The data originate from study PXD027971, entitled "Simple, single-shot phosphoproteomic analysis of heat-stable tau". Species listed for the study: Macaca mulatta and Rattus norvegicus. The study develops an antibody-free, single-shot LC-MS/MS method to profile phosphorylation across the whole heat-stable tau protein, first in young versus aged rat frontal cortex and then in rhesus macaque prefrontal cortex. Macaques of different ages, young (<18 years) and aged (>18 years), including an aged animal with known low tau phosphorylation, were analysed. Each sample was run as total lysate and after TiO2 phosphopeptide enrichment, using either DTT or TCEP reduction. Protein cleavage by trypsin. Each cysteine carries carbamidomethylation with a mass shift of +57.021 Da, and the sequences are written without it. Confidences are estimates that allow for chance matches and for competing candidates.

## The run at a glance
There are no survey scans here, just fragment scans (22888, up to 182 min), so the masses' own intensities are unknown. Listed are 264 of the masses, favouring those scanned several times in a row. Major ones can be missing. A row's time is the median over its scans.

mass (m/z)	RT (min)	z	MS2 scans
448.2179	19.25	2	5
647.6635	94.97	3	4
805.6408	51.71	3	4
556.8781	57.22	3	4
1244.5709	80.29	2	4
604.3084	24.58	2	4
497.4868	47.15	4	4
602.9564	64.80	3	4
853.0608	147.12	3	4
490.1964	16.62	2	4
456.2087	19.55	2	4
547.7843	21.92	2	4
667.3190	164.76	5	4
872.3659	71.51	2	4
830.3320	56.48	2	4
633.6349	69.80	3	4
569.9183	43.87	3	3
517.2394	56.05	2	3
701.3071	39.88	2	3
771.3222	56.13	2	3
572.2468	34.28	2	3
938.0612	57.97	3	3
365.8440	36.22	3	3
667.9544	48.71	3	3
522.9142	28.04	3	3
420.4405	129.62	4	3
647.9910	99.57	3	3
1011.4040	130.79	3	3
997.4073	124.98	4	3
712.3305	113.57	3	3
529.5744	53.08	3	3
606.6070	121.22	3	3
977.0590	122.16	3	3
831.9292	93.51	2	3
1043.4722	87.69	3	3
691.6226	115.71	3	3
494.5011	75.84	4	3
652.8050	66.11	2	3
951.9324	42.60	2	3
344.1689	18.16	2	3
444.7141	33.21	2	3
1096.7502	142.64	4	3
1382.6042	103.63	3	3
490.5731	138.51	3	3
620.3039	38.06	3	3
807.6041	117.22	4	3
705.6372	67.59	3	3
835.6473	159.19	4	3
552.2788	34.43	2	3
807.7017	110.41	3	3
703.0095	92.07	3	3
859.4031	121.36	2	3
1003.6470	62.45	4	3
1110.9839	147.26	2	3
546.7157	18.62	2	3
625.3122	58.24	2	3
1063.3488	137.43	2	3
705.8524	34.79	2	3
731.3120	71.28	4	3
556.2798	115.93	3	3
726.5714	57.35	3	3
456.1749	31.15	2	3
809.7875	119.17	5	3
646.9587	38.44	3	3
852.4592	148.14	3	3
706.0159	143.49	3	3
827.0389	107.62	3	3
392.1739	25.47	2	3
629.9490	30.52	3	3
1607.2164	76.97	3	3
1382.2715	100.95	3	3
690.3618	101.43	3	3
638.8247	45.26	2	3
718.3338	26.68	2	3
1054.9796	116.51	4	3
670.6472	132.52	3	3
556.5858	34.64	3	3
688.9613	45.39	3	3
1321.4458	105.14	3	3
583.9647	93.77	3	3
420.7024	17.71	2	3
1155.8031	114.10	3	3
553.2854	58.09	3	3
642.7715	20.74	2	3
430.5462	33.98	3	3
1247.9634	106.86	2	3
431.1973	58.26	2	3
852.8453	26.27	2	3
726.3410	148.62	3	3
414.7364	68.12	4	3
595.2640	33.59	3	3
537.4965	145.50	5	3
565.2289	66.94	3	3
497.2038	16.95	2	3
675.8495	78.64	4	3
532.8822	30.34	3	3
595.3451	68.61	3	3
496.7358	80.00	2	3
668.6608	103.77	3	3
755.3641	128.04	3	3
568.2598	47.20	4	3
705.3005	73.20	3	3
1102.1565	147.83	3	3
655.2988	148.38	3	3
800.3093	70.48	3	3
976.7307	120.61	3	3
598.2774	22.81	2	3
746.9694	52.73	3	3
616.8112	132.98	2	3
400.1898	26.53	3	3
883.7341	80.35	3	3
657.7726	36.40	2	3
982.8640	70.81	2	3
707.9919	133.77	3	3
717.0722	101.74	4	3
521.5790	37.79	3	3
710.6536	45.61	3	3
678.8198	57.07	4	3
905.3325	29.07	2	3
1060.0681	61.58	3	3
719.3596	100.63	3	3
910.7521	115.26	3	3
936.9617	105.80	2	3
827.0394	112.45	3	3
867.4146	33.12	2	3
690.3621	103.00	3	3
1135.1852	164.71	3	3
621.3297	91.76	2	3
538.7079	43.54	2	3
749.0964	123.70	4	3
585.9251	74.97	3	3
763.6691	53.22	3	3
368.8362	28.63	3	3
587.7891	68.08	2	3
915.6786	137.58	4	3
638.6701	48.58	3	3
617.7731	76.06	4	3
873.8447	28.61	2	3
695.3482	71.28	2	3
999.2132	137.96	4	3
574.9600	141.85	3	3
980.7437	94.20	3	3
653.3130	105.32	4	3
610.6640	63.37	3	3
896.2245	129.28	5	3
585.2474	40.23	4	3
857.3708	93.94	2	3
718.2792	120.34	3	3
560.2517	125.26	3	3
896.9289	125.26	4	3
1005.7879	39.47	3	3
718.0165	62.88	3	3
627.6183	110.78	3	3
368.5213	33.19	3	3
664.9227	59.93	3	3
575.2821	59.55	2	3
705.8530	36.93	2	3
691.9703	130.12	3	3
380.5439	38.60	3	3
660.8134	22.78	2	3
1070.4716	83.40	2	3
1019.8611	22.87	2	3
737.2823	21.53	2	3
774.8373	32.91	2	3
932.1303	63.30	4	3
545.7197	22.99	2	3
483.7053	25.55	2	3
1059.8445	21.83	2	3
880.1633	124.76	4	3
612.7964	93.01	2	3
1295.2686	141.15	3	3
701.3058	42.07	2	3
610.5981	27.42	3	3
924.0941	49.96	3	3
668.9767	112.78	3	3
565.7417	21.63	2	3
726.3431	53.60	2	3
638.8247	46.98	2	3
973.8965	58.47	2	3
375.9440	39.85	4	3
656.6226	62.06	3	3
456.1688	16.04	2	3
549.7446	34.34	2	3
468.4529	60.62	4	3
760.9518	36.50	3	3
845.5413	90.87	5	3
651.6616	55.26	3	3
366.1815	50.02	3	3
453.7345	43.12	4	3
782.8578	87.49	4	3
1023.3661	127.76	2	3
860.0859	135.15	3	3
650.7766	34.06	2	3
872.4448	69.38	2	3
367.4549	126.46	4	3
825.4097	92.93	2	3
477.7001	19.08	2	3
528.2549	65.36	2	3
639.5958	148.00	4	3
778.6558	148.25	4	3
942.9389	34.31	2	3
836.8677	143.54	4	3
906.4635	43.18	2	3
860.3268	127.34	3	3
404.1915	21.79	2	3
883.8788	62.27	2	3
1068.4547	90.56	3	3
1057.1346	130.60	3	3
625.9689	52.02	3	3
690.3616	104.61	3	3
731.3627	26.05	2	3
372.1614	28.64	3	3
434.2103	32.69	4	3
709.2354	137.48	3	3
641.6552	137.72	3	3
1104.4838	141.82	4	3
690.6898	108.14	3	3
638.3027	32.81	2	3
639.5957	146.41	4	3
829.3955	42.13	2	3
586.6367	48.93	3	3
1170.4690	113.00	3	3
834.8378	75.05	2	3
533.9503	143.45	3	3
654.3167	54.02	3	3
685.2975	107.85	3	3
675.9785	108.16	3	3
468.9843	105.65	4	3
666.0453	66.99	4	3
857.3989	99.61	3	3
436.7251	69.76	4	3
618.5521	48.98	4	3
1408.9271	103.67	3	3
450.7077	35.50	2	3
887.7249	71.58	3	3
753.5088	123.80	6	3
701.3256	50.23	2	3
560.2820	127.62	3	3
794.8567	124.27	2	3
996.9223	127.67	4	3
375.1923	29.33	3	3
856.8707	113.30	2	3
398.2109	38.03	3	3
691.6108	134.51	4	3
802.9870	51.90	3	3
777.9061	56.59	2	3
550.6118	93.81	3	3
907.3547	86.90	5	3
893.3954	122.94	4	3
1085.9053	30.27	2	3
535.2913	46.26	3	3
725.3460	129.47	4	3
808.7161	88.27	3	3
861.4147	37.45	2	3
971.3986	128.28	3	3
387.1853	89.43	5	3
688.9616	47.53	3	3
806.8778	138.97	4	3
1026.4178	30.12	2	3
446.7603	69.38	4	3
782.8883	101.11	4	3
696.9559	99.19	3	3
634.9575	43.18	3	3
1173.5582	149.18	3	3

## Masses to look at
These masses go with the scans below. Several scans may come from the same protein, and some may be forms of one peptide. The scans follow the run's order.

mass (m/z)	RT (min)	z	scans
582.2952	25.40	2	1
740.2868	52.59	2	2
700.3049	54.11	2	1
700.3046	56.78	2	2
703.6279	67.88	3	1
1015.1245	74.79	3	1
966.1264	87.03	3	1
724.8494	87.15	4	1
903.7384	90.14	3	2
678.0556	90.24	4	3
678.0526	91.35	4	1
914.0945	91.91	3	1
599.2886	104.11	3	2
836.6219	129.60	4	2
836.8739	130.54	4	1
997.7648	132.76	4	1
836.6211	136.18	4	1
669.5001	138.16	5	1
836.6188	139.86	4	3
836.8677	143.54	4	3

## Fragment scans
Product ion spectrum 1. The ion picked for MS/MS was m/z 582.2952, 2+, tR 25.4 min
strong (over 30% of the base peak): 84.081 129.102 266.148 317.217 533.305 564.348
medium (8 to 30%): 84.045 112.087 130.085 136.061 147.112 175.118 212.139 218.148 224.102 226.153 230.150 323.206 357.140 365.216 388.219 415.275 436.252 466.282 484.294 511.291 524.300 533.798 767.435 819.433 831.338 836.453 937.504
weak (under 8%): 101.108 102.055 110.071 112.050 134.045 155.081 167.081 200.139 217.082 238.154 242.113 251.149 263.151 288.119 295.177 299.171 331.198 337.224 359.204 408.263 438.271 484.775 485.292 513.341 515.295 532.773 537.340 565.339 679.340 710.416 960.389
Best match: KTS(ph)GPPKGPSK
Conf.: high, 98%
Marked peaks:
ion	m/z
immonium K-17	84.08
a1	101.11
y1-18	129.10
y1-17	130.09
y1	147.11
b2-18	212.14
b2	230.15
b3-98	299.17
y3	331.20
y4	388.22
prec-98^2	533.31
y7	710.42
y8	767.44
y9-98	836.45
y10-98	937.50

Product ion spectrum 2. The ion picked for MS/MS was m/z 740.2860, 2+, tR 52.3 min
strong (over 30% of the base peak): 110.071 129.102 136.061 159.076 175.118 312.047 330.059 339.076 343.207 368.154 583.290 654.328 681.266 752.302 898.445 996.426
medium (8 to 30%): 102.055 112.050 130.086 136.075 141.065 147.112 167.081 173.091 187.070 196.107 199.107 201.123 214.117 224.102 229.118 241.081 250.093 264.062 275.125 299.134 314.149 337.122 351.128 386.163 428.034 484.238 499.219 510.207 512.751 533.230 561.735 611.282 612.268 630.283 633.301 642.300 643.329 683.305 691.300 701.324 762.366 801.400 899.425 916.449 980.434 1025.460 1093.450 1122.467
Best match: TGTGS(ph)PFAGNS(ph)PAR
Conf.: high, 99%
Marked peaks:
ion	m/z
b2-18	141.07
b2	159.08
y1	175.12
b4-18	299.13
y3	343.21
b5-98	386.16
y4	510.21
y10-98^2	533.23
y11-98^2	561.74
y6-98	583.29
b7-98	630.28
y7-98	654.33
y6	681.27
prec-98^2	691.30
b8-98	701.32
y7	752.30
y8-98	801.40
y9-98	898.45
y9	996.43
y11-98	1122.47

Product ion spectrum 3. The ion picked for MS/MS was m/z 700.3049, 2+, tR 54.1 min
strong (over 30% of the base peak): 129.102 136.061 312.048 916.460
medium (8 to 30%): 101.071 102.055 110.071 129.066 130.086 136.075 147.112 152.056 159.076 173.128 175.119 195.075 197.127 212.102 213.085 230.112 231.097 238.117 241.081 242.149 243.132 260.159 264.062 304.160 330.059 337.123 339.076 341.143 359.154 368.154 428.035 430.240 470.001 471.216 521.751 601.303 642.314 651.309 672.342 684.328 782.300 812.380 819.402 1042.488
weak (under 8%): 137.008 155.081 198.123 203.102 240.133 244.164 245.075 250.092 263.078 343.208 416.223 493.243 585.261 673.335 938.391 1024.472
Compared with scan 2, this peptide measures about 79.96 Da lighter. Recurring here: that scan's b2, y1 and y3. Shifted by that mass: scan 2's y4 to 430.24, y6 to 601.30, y7 to 672.34, y9 to 916.46.
Best match: TGTGS(ph)PFAGNSPAR
Conf.: high, 99%
Marked peaks:
ion	m/z
b2	159.08
y1	175.12
y3	343.21
y4	430.24
y10-98^2	493.24
y11-98^2	521.75
y6	601.30
prec-98^2	651.31
y7	672.34
y8	819.40
y9	916.46

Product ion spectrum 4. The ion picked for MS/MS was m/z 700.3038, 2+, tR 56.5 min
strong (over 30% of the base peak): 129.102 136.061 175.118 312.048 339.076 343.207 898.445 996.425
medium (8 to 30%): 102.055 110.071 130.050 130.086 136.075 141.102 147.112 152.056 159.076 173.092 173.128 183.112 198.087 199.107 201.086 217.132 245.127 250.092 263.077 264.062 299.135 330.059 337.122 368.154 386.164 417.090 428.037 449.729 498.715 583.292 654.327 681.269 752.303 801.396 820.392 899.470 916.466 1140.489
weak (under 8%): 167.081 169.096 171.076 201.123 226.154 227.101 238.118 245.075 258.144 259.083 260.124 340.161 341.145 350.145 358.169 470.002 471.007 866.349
Same precursor as scan 3, but 2 min later. A modification may sit on another residue here, which would move the fragments between the two sites. The peaks in common include that scan's b2, y1 and y3.
Best match: TGTGSPFAGNS(ph)PAR
Conf.: high, 99%
Marked peaks:
ion	m/z
b2	159.08
y1	175.12
b3	260.12
b4-18	299.14
y3	343.21
b5-18	386.16
y9-98^2	449.73
y9^2	498.72
y6-98	583.29
y7-98	654.33
y6	681.27
y7	752.30
y8-98	801.40
y9-98	898.45
y9	996.43
y11	1140.49

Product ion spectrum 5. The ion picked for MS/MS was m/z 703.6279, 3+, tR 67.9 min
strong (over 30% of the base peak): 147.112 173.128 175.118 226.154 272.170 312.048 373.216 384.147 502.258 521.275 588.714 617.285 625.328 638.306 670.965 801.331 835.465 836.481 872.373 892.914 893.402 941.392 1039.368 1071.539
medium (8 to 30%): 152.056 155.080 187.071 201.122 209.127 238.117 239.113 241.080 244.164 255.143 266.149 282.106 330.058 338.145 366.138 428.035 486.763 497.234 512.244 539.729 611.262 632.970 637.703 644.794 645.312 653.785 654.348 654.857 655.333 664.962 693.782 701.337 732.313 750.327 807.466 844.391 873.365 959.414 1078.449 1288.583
Best match: KPGGGDLPLHS(ph)AS(ph)DDETPR
Conf.: high, 99%
Marked peaks:
ion	m/z
internal PG	155.08
y1	175.12
b2-17	209.13
b2	226.15
y2-17	255.14
b3-17	266.15
y2	272.17
y3	373.22
internal PGGGD	384.15
b10^2	486.76
internal PGGGDL	497.23
y4	502.26
b6	512.24
b11-98^2	521.28
y10-98^2	588.71
y5	617.29
b7	625.33
y10^2	637.70
prec-98^3	670.97
y12-98^2	693.78
y6	732.31
y13-98^2	750.33
y7-98	801.33
a9	807.47
b9	835.47
y8-98	872.37
y9-98	1039.37

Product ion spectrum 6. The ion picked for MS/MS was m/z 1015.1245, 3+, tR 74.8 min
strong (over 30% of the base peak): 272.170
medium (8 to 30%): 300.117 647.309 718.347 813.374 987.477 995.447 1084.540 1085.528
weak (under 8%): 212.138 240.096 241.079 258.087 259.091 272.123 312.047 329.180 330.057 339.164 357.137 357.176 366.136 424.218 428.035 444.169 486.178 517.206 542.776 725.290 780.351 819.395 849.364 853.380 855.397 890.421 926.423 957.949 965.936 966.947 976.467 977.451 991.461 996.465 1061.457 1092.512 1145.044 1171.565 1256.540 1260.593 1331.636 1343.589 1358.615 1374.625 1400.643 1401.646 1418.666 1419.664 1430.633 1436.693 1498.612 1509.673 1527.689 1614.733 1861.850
Best match: AAKPCPTEAS(ph)PPAASPSGDSPPATAPYDPR
Conf.: high, 98%
Marked peaks:
ion	m/z
internal PC	258.09
internal SPS	272.12
y2	272.17
internal DSP	300.12
internal PSGD	357.14
internal PPAAS	424.22
internal PSGDS	444.17
y10^2	542.78
y5	647.31
y6	718.35
y7	819.40
b8	855.40
y8	890.42
b9	926.42
y20-18^2	966.95
y9	987.48
b10-98	995.45
y10	1084.54
b11-98	1092.51
y11	1171.57
b13-98	1260.59
b14-98	1331.64
y13	1343.59
b15-98	1418.67
y14	1430.63
b15-18	1498.61
y15-18	1509.67
y15	1527.69
y16	1614.73
b20-98	1861.85

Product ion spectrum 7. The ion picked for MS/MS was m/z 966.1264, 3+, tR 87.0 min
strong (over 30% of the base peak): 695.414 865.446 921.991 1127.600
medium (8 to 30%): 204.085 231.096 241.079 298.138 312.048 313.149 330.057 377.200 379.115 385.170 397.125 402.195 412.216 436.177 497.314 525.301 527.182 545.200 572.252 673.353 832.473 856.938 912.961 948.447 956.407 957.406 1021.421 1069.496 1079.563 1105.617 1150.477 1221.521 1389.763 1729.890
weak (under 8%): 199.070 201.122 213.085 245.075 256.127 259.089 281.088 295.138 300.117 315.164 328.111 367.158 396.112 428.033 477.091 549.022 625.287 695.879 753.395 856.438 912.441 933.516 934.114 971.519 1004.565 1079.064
Best match: S(ph)LDSCPSQVLPQDGQVTATHPTPPKR
Conf.: fairly high, 90%
Competing matches: SLDS(ph)CPSQVLPQDGQVTATHPTPPKR [very low, 10%]
The doubt is over which residue is modified.
Marked peaks for the leading candidate:
ion	m/z
internal VT	201.12
b2	281.09
internal PSQ-18	295.14
b3-98	298.14
internal PSQ	313.15
internal SQV	315.16
b4-98	385.17
b3	396.11
internal PSQV	412.22
y4	497.31
internal PSQVL	525.30
b5-98	545.20
internal PQDGQV	625.29
y6	695.41
y7	832.47
y16-18^2	856.44
y16-17^2	856.94
y16^2	865.45
y17^2	921.99
y8	933.52
b9-98	956.41
b9-98 isotope	957.41
y18^2	971.52
y9	1004.57
b10-98	1069.50
y20^2	1079.06
y20^2 isotope	1079.56
y10	1105.62
y21^2	1127.60
y13	1389.76
y16	1729.89

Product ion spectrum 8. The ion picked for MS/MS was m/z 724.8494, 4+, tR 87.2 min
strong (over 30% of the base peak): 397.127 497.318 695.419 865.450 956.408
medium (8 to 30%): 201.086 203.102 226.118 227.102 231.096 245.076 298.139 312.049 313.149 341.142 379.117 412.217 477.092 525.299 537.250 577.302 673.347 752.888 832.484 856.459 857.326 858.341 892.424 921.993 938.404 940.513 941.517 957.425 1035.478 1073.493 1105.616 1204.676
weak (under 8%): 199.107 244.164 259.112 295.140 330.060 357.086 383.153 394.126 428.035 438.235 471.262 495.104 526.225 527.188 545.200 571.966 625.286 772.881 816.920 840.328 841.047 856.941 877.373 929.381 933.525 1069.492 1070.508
Same neutral mass as scan 7, in a different charge state and at about the same time. The peaks in common include scan 7's y4, y6, y7, y8, y10, y16^2 and y17^2.
Best match: S(ph)LDSCPSQVLPQDGQVTATHPTPPKR
Conf.: medium, 70%
Competing matches: SLDS(ph)CPSQVLPQDGQVTATHPTPPKR [very low, 10%]; SLDSCPS(ph)QVLPQDGQVTATHPTPPKR [very low, 10%]
The doubt is over which residue is modified.
Marked peaks for the leading candidate:
ion	m/z
internal PT	199.11
internal PQ	226.12
internal PSQ-18	295.14
b3-98	298.14
internal PSQ	313.15
internal PQD	341.14
internal PSQV	412.22
y4	497.32
internal PSQVL	525.30
internal PQDGQ	526.23
b5-98	545.20
y16^3	577.30
y6	695.42
y14^2	752.89
y15^2	816.92
y7	832.48
y16-17^2	856.94
y16^2	865.45
y17^2	921.99
y8	933.53
b9-98	956.41
b10-98	1069.49
y10	1105.62
y11	1204.68

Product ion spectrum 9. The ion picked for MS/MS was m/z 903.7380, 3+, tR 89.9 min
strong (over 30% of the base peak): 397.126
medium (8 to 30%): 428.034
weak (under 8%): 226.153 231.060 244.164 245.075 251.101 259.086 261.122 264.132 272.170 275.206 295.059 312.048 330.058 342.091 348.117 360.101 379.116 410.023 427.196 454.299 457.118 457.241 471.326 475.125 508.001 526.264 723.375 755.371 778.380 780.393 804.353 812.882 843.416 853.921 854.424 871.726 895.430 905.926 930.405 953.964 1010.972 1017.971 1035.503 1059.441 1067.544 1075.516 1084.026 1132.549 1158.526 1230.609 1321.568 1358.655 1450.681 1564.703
Best match: DYS(ph)PPYVPSHQQYSSSHNTPLPK
Conf.: fairly high, 90%
Marked peaks:
ion	m/z
y2-18	226.15
y2	244.16
a2	251.10
b3-98	348.12
y4	454.30
y20^3	755.37
b7-98	804.35
y16-18^2	895.43
y17^2	953.96
y18^2	1035.50
y10	1067.54
y19-17^2	1075.52
y19^2	1084.03
y20^2	1132.55
y11	1230.61
y12	1358.66

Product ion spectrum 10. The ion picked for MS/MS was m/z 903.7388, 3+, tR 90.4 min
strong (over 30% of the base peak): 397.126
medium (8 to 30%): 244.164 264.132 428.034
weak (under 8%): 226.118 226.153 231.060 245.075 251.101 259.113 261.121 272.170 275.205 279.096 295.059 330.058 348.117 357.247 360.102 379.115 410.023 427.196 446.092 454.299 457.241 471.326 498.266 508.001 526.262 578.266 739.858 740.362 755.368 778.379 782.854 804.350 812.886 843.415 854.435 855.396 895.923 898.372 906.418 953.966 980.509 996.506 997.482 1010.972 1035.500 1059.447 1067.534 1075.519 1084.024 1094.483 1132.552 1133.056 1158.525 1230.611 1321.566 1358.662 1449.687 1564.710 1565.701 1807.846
The same precursor as scan 9. The peaks in common include that scan's y10, y11, y12, y17^2, y18^2, y19^2, y20^2 and y20^3.
Best match: DYS(ph)PPYVPSHQQYSSSHNTPLPK
Conf.: high, 99%
Marked peaks:
ion	m/z
y2-18	226.15
y2	244.16
a2	251.10
b2	279.10
b3-98	348.12
y3	357.25
b3	446.09
y4	454.30
internal PPYV	457.24
internal PSHQQ	578.27
y20^3	755.37
b7-98	804.35
y16-17^2	895.92
y17^2	953.97
y9	980.51
y18^2	1035.50
y10	1067.53
y19-17^2	1075.52
y19^2	1084.02
y20^2	1132.55
y20^2 isotope	1133.06
y11	1230.61
y12	1358.66
y16	1807.85

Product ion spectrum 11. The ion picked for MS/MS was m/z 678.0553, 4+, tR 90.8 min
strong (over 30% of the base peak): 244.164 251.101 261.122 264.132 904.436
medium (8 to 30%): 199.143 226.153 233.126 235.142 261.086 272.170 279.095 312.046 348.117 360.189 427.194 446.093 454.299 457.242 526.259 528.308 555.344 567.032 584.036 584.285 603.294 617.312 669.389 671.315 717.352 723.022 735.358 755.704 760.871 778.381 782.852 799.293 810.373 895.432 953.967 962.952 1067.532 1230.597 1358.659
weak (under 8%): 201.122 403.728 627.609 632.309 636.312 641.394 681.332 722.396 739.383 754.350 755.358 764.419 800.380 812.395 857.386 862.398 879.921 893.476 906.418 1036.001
The same neutral mass as scan 9, in a different charge state. Recurring here: that scan's y2, y4, y10, y11, y12, y17^2 and y20^3.
Best match: DYS(ph)PPYVPSHQQYSSSHNTPLPK
Conf.: high, 98%
Marked peaks:
ion	m/z
y2-18	226.15
internal PY-28	233.13
y2	244.16
a2	251.10
b2-18	261.09
internal PY	261.12
b2	279.10
b3-98	348.12
internal PYV	360.19
y7^2	403.73
b3	446.09
y4	454.30
internal PPYV	457.24
y5	555.34
y16^3	603.29
y17^3	636.31
y6	669.39
y12-17^2	671.32
internal PYVPSH	681.33
y19^3	723.02
y13-17^2	735.36
y20^3	755.36
y14^2	812.40
y8	893.48
y16-18^2	895.43
y16^2	904.44
y17^2	953.97
y10	1067.53
y11	1230.60
y12	1358.66

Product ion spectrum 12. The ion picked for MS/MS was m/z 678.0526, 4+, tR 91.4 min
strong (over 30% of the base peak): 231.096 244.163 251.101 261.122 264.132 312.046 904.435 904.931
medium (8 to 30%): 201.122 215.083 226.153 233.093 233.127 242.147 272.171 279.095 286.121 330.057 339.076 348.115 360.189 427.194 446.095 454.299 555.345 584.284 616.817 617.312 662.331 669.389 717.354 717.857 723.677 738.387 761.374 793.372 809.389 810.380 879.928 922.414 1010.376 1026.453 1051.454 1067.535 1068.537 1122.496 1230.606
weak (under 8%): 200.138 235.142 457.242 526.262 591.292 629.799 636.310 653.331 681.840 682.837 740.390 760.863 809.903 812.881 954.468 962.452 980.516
The same precursor as scan 11. The peaks in common include scan 11's y2, y4, y5, y6, y10, y11, y16^2 and y17^3.
Best match: DYS(ph)PPYVPSHQQYSSSHNTPLPK
Conf.: fairly high, 95%
Marked peaks:
ion	m/z
y2-18	226.15
y2	244.16
a2	251.10
b2	279.10
b3-98	348.12
internal PYV	360.19
b3	446.10
y4	454.30
internal PPYV	457.24
y5	555.35
y17^3	636.31
y6	669.39
y16^2	904.44
y16^2 isotope	904.93
y9	980.52
y10	1067.54
y10 isotope	1068.54
y11	1230.61

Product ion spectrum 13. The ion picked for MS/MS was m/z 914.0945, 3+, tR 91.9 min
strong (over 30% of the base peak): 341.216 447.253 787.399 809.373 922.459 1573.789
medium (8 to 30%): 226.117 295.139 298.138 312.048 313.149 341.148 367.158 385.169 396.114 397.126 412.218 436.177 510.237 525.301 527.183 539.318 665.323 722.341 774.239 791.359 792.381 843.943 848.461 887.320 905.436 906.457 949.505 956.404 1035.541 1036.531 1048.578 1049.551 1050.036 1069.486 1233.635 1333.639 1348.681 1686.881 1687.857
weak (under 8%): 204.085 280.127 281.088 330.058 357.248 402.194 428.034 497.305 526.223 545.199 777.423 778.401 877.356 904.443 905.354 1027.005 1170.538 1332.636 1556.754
Compared with scan 7, this peptide measures about 156.10 Da lighter. The peaks in common include scan 7's b2 and b3. Shifted by that mass: that scan's y4 to 341.22 (y3 here), y6 to 539.32 (y5 here), y8 to 777.42 (y7 here), y9 to 848.46 (y8 here), y10 to 949.51 (y9 here).
Best match: S(ph)LDSCPSQVLPQDGQVTATHPTPPK
Conf.: high, 99%
Marked peaks:
ion	m/z
b2	281.09
internal PSQ-18	295.14
b3-98	298.14
internal PSQ	313.15
y3	341.22
b4-98	385.17
b3	396.11
internal PSQV	412.22
internal PSQVL	525.30
internal PQDGQ	526.22
y5	539.32
b5-98	545.20
y7	777.42
y15-18^2	778.40
y15^2	787.40
y16^2	843.94
y8	848.46
y9	949.51
b9-98	956.40
y10	1048.58
y20^2	1049.55
b10-98	1069.49
y13	1348.68
y15-17	1556.75
y15	1573.79
y16	1686.88

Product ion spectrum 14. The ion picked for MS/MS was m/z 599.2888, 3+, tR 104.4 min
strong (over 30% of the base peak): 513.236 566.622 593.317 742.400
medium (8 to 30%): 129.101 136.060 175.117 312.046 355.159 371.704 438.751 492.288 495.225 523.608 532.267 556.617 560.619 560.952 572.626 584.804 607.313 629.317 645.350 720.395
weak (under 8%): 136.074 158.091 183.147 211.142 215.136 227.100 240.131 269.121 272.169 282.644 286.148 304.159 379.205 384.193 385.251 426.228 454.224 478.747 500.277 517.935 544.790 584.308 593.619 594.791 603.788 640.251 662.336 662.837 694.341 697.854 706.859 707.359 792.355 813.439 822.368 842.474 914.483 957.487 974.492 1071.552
Best match: ERASS(ph)PPDRIDIFGR
Conf.: fairly high, 85%
Competing matches: ERAS(ph)SPPDRIDIFGR [very low, 10%]
The doubt is over which residue is modified.
Marked peaks for the leading candidate:
ion	m/z
y1-17	158.09
y1	175.12
b2-17	269.12
b2	286.15
y5^2	304.16
y3	379.21
y7^2	438.75
y4	492.29
b5-98	513.24
y9^2	544.79
prec-98^3	566.62
y10-18^2	584.31
y10-17^2	584.80
y10^2	593.32
b11-98^2	603.79
y5	607.31
internal PPDRID	694.34
y13-98^2	706.86
y13-98^2 isotope	707.36
y6	720.40
b8-98	822.37
y8-17	974.49
y9-17	1071.55

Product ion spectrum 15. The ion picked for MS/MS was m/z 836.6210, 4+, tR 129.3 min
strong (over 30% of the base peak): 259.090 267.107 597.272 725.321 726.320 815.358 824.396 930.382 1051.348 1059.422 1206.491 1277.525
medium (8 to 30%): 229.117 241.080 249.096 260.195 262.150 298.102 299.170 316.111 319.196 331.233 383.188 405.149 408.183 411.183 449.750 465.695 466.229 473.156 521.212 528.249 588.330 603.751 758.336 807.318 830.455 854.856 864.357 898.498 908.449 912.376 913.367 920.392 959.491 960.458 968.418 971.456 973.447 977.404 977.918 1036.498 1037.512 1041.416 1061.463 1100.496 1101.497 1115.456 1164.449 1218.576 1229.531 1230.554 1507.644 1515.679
Best match: EHSS(ph)PSNSGTQHVQGIINLAFEDGTEHESR
Conf.: low, 40%
Competing matches: EHSSPS(ph)NSGTQHVQGIINLAFEDGTEHESR [very low, 15%]; EHS(ph)SPSNSGTQHVQGIINLAFEDGTEHESR [very low, 15%]; EHSSPSNS(ph)GTQHVQGIINLAFEDGTEHESR [very low, 10%]; none of these [very low, 20%]
The doubt is over which residue is modified.
Marked peaks for the leading candidate:
ion	m/z
b2-18	249.10
y2	262.15
b2	267.11
internal QGI	299.17
y7^2	408.18
y8^2	465.70
b9-18^2	473.16
y9-18^2	521.21
y4	528.25
y10^2	603.75
y6	758.34
b15^2	807.32
y7	815.36
b16-18^2	854.86
y8-18	912.38
y8-17	913.37
b17^2	920.39
y8	930.38
b18-18^2	968.42
y9-18	1041.42
y9	1059.42
y10	1206.49
y11	1277.53

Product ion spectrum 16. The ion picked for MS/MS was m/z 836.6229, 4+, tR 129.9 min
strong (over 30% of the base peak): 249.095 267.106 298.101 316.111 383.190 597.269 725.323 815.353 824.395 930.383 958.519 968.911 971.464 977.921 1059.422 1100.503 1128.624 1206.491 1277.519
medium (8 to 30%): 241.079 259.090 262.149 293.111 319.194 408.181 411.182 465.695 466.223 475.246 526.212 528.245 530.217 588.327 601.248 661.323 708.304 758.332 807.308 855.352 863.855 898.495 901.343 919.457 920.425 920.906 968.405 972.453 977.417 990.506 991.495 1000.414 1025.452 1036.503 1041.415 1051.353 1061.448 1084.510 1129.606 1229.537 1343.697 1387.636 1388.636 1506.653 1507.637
Best match: EHSS(ph)PSNSGTQHVQGIINLAFEDGTEHESR
Conf.: low, 40%
Competing matches: EHS(ph)SPSNSGTQHVQGIINLAFEDGTEHESR [very low, 20%]; EHSSPS(ph)NSGTQHVQGIINLAFEDGTEHESR [very low, 15%]; EHSSPSNS(ph)GTQHVQGIINLAFEDGTEHESR [very low, 10%]; none of these [very low, 15%]
The doubt is over which residue is modified.
Marked peaks for the leading candidate:
ion	m/z
b2-18	249.10
y2	262.15
b2	267.11
y7^2	408.18
y8^2	465.70
y4	528.25
y9^2	530.22
y6	758.33
b15^2	807.31
y7	815.35
b16^2	863.86
y8	930.38
b18-18^2	968.41
b18-17^2	968.91
b18^2	977.42
b18^2 isotope	977.92
b19-17^2	1025.45
y9-18	1041.42
y9	1059.42
y10	1206.49
y11	1277.52

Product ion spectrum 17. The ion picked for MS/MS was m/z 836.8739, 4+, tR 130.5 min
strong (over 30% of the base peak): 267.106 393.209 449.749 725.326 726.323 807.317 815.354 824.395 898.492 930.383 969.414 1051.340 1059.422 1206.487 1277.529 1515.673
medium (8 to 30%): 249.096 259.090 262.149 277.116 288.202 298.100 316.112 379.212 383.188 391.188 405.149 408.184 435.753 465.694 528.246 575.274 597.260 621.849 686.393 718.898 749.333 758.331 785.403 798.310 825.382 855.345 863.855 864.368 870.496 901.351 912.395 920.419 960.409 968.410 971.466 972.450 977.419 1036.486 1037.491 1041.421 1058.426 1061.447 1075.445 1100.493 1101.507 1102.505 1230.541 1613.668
Best match: EHSS(ph)PSNSGTQHVQGIINLAFEDGTEHESR picked at isotope +1
Conf.: low, 40%
Competing matches: EHSSPS(ph)NSGTQHVQGIINLAFEDGTEHESR picked at isotope +1 [very low, 15%]; EHS(ph)SPSNSGTQHVQGIINLAFEDGTEHESR picked at isotope +1 [very low, 15%]; EHSSPSNS(ph)GTQHVQGIINLAFEDGTEHESR picked at isotope +1 [very low, 10%]; none of these [very low, 20%]
The doubt is over which residue is modified.
Marked peaks for the leading candidate:
ion	m/z
b2-18	249.10
y2	262.15
b2	267.11
internal FE	277.12
y3	391.19
y7^2	408.18
y8^2	465.69
y4	528.25
y6	758.33
b15-18^2	798.31
b15^2	807.32
y7	815.35
b16-17^2	855.35
b16^2	863.86
y8	930.38
b18-18^2	968.41
b18^2	977.42
y9-18	1041.42
y9	1059.42
y10	1206.49
y11	1277.53

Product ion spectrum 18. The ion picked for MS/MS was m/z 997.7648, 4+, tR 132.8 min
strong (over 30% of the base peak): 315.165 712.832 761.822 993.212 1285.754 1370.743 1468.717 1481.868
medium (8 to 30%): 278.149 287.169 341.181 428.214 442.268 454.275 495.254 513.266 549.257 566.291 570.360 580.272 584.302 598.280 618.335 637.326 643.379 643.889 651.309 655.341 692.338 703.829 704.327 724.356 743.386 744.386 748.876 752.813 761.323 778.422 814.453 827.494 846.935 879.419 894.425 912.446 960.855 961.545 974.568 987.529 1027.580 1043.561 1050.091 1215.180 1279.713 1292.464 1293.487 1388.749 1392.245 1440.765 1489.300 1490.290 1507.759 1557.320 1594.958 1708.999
Best match: ATAAPTAASST(ph)PPPEGATTQPGVHNLPVPTLFGTVKPTPK picked at isotope +1
Conf.: low, 60%
Competing matches: ATAAPTAASS(ph)TPPPEGATTQPGVHNLPVPTLFGTVKPTPK picked at isotope +1 [very low, 20%]; ATAAPTAAS(ph)STPPPEGATTQPGVHNLPVPTLFGTVKPTPK picked at isotope +1 [very low, 10%]
The doubt is over which residue is modified.
Marked peaks for the leading candidate:
ion	m/z
a4	287.17
b4	315.17
internal TAAP	341.18
internal TTQP	428.21
y4	442.27
b6-18	495.25
b6	513.27
b7-18	566.29
y5	570.36
b7	584.30
internal PGVHNL	618.34
b8-18	637.33
y12^2	643.38
b8	655.34
b9-18	724.36
y8	827.49
b11-98	912.45
y28^3	960.86
y9	974.57
y29^3	993.21
y20^2	1050.09
y23^2	1215.18
y12	1285.75
y27^2	1392.25
y28^2	1440.77
y14	1481.87
y29^2	1489.30
y15	1594.96
y16	1709.00

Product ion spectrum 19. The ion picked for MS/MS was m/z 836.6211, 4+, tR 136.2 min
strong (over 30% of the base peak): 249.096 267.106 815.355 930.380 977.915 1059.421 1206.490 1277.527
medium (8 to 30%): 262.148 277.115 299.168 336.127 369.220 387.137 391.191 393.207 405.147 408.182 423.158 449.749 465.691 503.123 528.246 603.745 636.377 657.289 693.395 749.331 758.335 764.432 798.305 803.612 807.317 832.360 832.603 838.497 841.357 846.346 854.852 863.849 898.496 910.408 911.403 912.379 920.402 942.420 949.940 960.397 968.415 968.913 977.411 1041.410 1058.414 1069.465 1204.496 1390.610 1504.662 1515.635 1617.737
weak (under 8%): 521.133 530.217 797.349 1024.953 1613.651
Best match: EHSS(ph)PSNSGTQHVQGIINLAFEDGTEHESR
Conf.: medium, 70%
Competing matches: EHS(ph)SPSNSGTQHVQGIINLAFEDGTEHESR [very low, 30%]
The doubt is over which residue is modified.
Marked peaks for the leading candidate:
ion	m/z
b2-18	249.10
y2	262.15
b2	267.11
internal FE	277.12
internal QGI	299.17
b3-18	336.13
y3	391.19
y7^2	408.18
b4-98	423.16
y8^2	465.69
b4-18	503.12
b4	521.13
y4	528.25
y9^2	530.22
y10^2	603.75
y5	657.29
y6	758.34
y7-18	797.35
b15-18^2	798.31
b15^2	807.32
y7	815.36
prec-17^4	832.36
prec-17^4 isotope	832.60
b16-18^2	854.85
b16^2	863.85
y8-18	912.38
b17^2	920.40
y8	930.38
y17-17^2	949.94
b18-18^2	968.42
b18-17^2	968.91
b18^2	977.41
b18^2 isotope	977.92
b19-18^2	1024.95
y9-18	1041.41
y9	1059.42
b20^2	1069.47
y10	1206.49
y11	1277.53
y12	1390.61
y13	1504.66
b15-98	1515.64
y14	1617.74

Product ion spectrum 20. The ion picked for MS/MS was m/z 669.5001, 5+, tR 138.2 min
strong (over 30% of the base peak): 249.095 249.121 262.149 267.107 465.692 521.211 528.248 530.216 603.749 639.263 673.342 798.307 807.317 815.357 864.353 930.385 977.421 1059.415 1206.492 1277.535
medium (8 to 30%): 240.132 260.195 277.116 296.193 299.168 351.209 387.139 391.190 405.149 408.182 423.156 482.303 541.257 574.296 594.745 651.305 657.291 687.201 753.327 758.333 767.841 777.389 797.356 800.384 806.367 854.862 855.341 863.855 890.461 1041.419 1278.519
Best match: EHSS(ph)PSNSGTQHVQGIINLAFEDGTEHESR
Conf.: low, 55%
Competing matches: EHS(ph)SPSNSGTQHVQGIINLAFEDGTEHESR [very low, 15%]; EHSSPS(ph)NSGTQHVQGIINLAFEDGTEHESR [very low, 10%]; EHSSPSNS(ph)GTQHVQGIINLAFEDGTEHESR [very low, 10%]
The doubt is over which residue is modified.
Marked peaks for the leading candidate:
ion	m/z
b2-18	249.10
internal FE-28	249.12
y2	262.15
b2	267.11
internal FE	277.12
internal QGI	299.17
y3	391.19
y7^2	408.18
b4-98	423.16
y8^2	465.69
y9-18^2	521.21
y4	528.25
y9^2	530.22
y10-18^2	594.75
y10^2	603.75
y11^2	639.26
y5	657.29
b6-18	687.20
y6	758.33
b15-18^2	798.31
b15^2	807.32
y7	815.36
b16-17^2	855.34
b16^2	863.86
b16^2 isotope	864.35
y8	930.39
b18^2	977.42
y9-18	1041.42
y9	1059.42
y10	1206.49
y11	1277.54

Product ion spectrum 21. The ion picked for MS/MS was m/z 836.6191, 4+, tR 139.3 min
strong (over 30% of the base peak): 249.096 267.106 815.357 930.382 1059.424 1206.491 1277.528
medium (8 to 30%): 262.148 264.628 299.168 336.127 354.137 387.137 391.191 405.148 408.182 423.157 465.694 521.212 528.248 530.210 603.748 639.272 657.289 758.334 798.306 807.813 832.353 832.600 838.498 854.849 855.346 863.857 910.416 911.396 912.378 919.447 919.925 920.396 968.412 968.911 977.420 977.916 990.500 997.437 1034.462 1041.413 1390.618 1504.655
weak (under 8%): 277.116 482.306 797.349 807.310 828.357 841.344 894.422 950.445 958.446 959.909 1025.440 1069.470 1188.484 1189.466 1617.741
Best match: EHSS(ph)PSNSGTQHVQGIINLAFEDGTEHESR
Conf.: low, 55%
Competing matches: EHSSPSNS(ph)GTQHVQGIINLAFEDGTEHESR [very low, 20%]; EHSSPS(ph)NSGTQHVQGIINLAFEDGTEHESR [very low, 15%]; EHSSPSNSGT(ph)QHVQGIINLAFEDGTEHESR [very low, 5%]
The doubt is over which residue is modified.
Marked peaks for the leading candidate:
ion	m/z
b2-18	249.10
y2	262.15
y4^2	264.63
b2	267.11
internal FE	277.12
internal QGI	299.17
b3-18	336.13
b3	354.14
y3	391.19
y7^2	408.18
b4-98	423.16
y8^2	465.69
y9-18^2	521.21
y4	528.25
y9^2	530.21
y10^2	603.75
y11^2	639.27
y5	657.29
y6	758.33
y7-18	797.35
b15-18^2	798.31
b15^2	807.31
b15^2 isotope	807.81
y7	815.36
prec-17^4	832.35
prec-17^4 isotope	832.60
b16-18^2	854.85
b16-17^2	855.35
b16^2	863.86
y16^2	894.42
b17-18^2	911.40
y8-18	912.38
b17^2	920.40
y8	930.38
y17^2	958.45
b18-18^2	968.41
b18-17^2	968.91
b18^2	977.42
b18^2 isotope	977.92
y27^3	997.44
b19-17^2	1025.44
y9-18	1041.41
y9	1059.42
b20^2	1069.47
y10-18	1188.48
y10-17	1189.47
y10	1206.49
y11	1277.53
y12	1390.62
y13	1504.66
y14	1617.74

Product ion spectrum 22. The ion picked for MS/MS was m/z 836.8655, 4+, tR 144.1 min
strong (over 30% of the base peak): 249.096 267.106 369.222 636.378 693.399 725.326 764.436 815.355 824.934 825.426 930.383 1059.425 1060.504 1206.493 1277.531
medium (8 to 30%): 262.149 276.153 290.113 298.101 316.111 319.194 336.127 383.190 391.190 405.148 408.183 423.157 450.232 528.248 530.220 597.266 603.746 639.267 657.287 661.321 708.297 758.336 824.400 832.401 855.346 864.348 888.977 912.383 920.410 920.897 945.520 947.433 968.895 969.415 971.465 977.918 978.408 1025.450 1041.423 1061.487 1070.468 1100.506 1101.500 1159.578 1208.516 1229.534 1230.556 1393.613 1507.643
Best match: EHS(ph)SPSN(deam)SGTQHVQGIINLAFEDGTEHESR
Conf.: low, 50%
Competing matches: EHS(ph)SPSNSGTQHVQ(deam)GIINLAFEDGTEHESR [very low, 15%]; EHS(ph)SPSNSGTQ(deam)HVQGIINLAFEDGTEHESR [very low, 10%]; none of these [very low, 25%]
Marked peaks for the leading candidate:
ion	m/z
b2-18	249.10
y2	262.15
b2	267.11
b3-98	336.13
y3	391.19
y7^2	408.18
b4-98	423.16
y4	528.25
y9^2	530.22
y10^2	603.75
y11^2	639.27
y5	657.29
y6	758.34
y7	815.36
b16-18^2	855.35
b16^2	864.35
y8-18	912.38
b17^2	920.90
y8	930.38
b18-18^2	968.90
b18^2	977.92
b19-18^2	1025.45
y9-18	1041.42
y9	1059.43
y10	1206.49
y11	1277.53

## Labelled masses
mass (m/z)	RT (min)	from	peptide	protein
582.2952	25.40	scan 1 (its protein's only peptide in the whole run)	KTS(ph)GPPKGPSK	Crip2 (rests on one peptide)
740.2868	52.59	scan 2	TGTGS(ph)PFAGNS(ph)PAR	Zc3h4
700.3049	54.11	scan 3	TGTGS(ph)PFAGNSPAR	Zc3h4
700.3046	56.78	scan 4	TGTGSPFAGNS(ph)PAR	Zc3h4
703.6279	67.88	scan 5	KPGGGDLPLHS(ph)AS(ph)DDETPR	Btbd8
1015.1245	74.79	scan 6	AAKPCPTEAS(ph)PPAASPSGDSPPATAPYDPR	Zc3h4
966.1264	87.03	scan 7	S(ph)LDSCPSQVLPQDGQVTATHPTPPKR (site uncertain)	Btbd8
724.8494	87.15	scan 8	S(ph)LDSCPSQVLPQDGQVTATHPTPPKR (site uncertain)	Btbd8
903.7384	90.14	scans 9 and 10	DYS(ph)PPYVPSHQQYSSSHNTPLPK	Zc3h4
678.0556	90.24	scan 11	DYS(ph)PPYVPSHQQYSSSHNTPLPK	Zc3h4
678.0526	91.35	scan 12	DYS(ph)PPYVPSHQQYSSSHNTPLPK	Zc3h4
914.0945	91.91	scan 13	S(ph)LDSCPSQVLPQDGQVTATHPTPPK	Btbd8
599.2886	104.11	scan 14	ERASS(ph)PPDRIDIFGR (site uncertain)	Arglu1
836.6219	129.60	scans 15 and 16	EHSS(ph)PSNSGTQHVQGIINLAFEDGTEHESR (site uncertain)	Btbd8
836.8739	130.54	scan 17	EHSS(ph)PSNSGTQHVQGIINLAFEDGTEHESR picked at isotope +1 (site uncertain)	Btbd8
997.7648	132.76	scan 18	ATAAPTAASST(ph)PPPEGATTQPGVHNLPVPTLFGTVKPTPK picked at isotope +1 (site uncertain)	Zc3h4
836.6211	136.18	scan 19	EHSS(ph)PSNSGTQHVQGIINLAFEDGTEHESR (site uncertain)	Btbd8
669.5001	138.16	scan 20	EHSS(ph)PSNSGTQHVQGIINLAFEDGTEHESR (site uncertain)	Btbd8
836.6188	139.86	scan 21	EHSS(ph)PSNSGTQHVQGIINLAFEDGTEHESR (site uncertain)	Btbd8
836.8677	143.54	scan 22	EHS(ph)SPSN(deam)SGTQHVQGIINLAFEDGTEHESR (uncertain)	Btbd8, if the peptide is right

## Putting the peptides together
- Scans 2, 3, 4, 6, 9, 10, 11, 12 and 18: 4 peptides of Zinc finger CCCH-type containing 4 (Zc3h4, A0A8I6G746, Rattus norvegicus). These scans cover residues 157-179, 1097-1126 and 1227-1280 of its 1305 residues.
- Scans 5, 7, 8, 13, 15, 16, 17, 19, 20 and 21: 4 peptides of BTB/POZ domain-containing protein 8 (Btbd8, D4A0X3, Rattus norvegicus). These scans cover residues 1283-1301, 1354-1383 and 1561-1586 of its 1749 residues. Scan 22 may belong here too.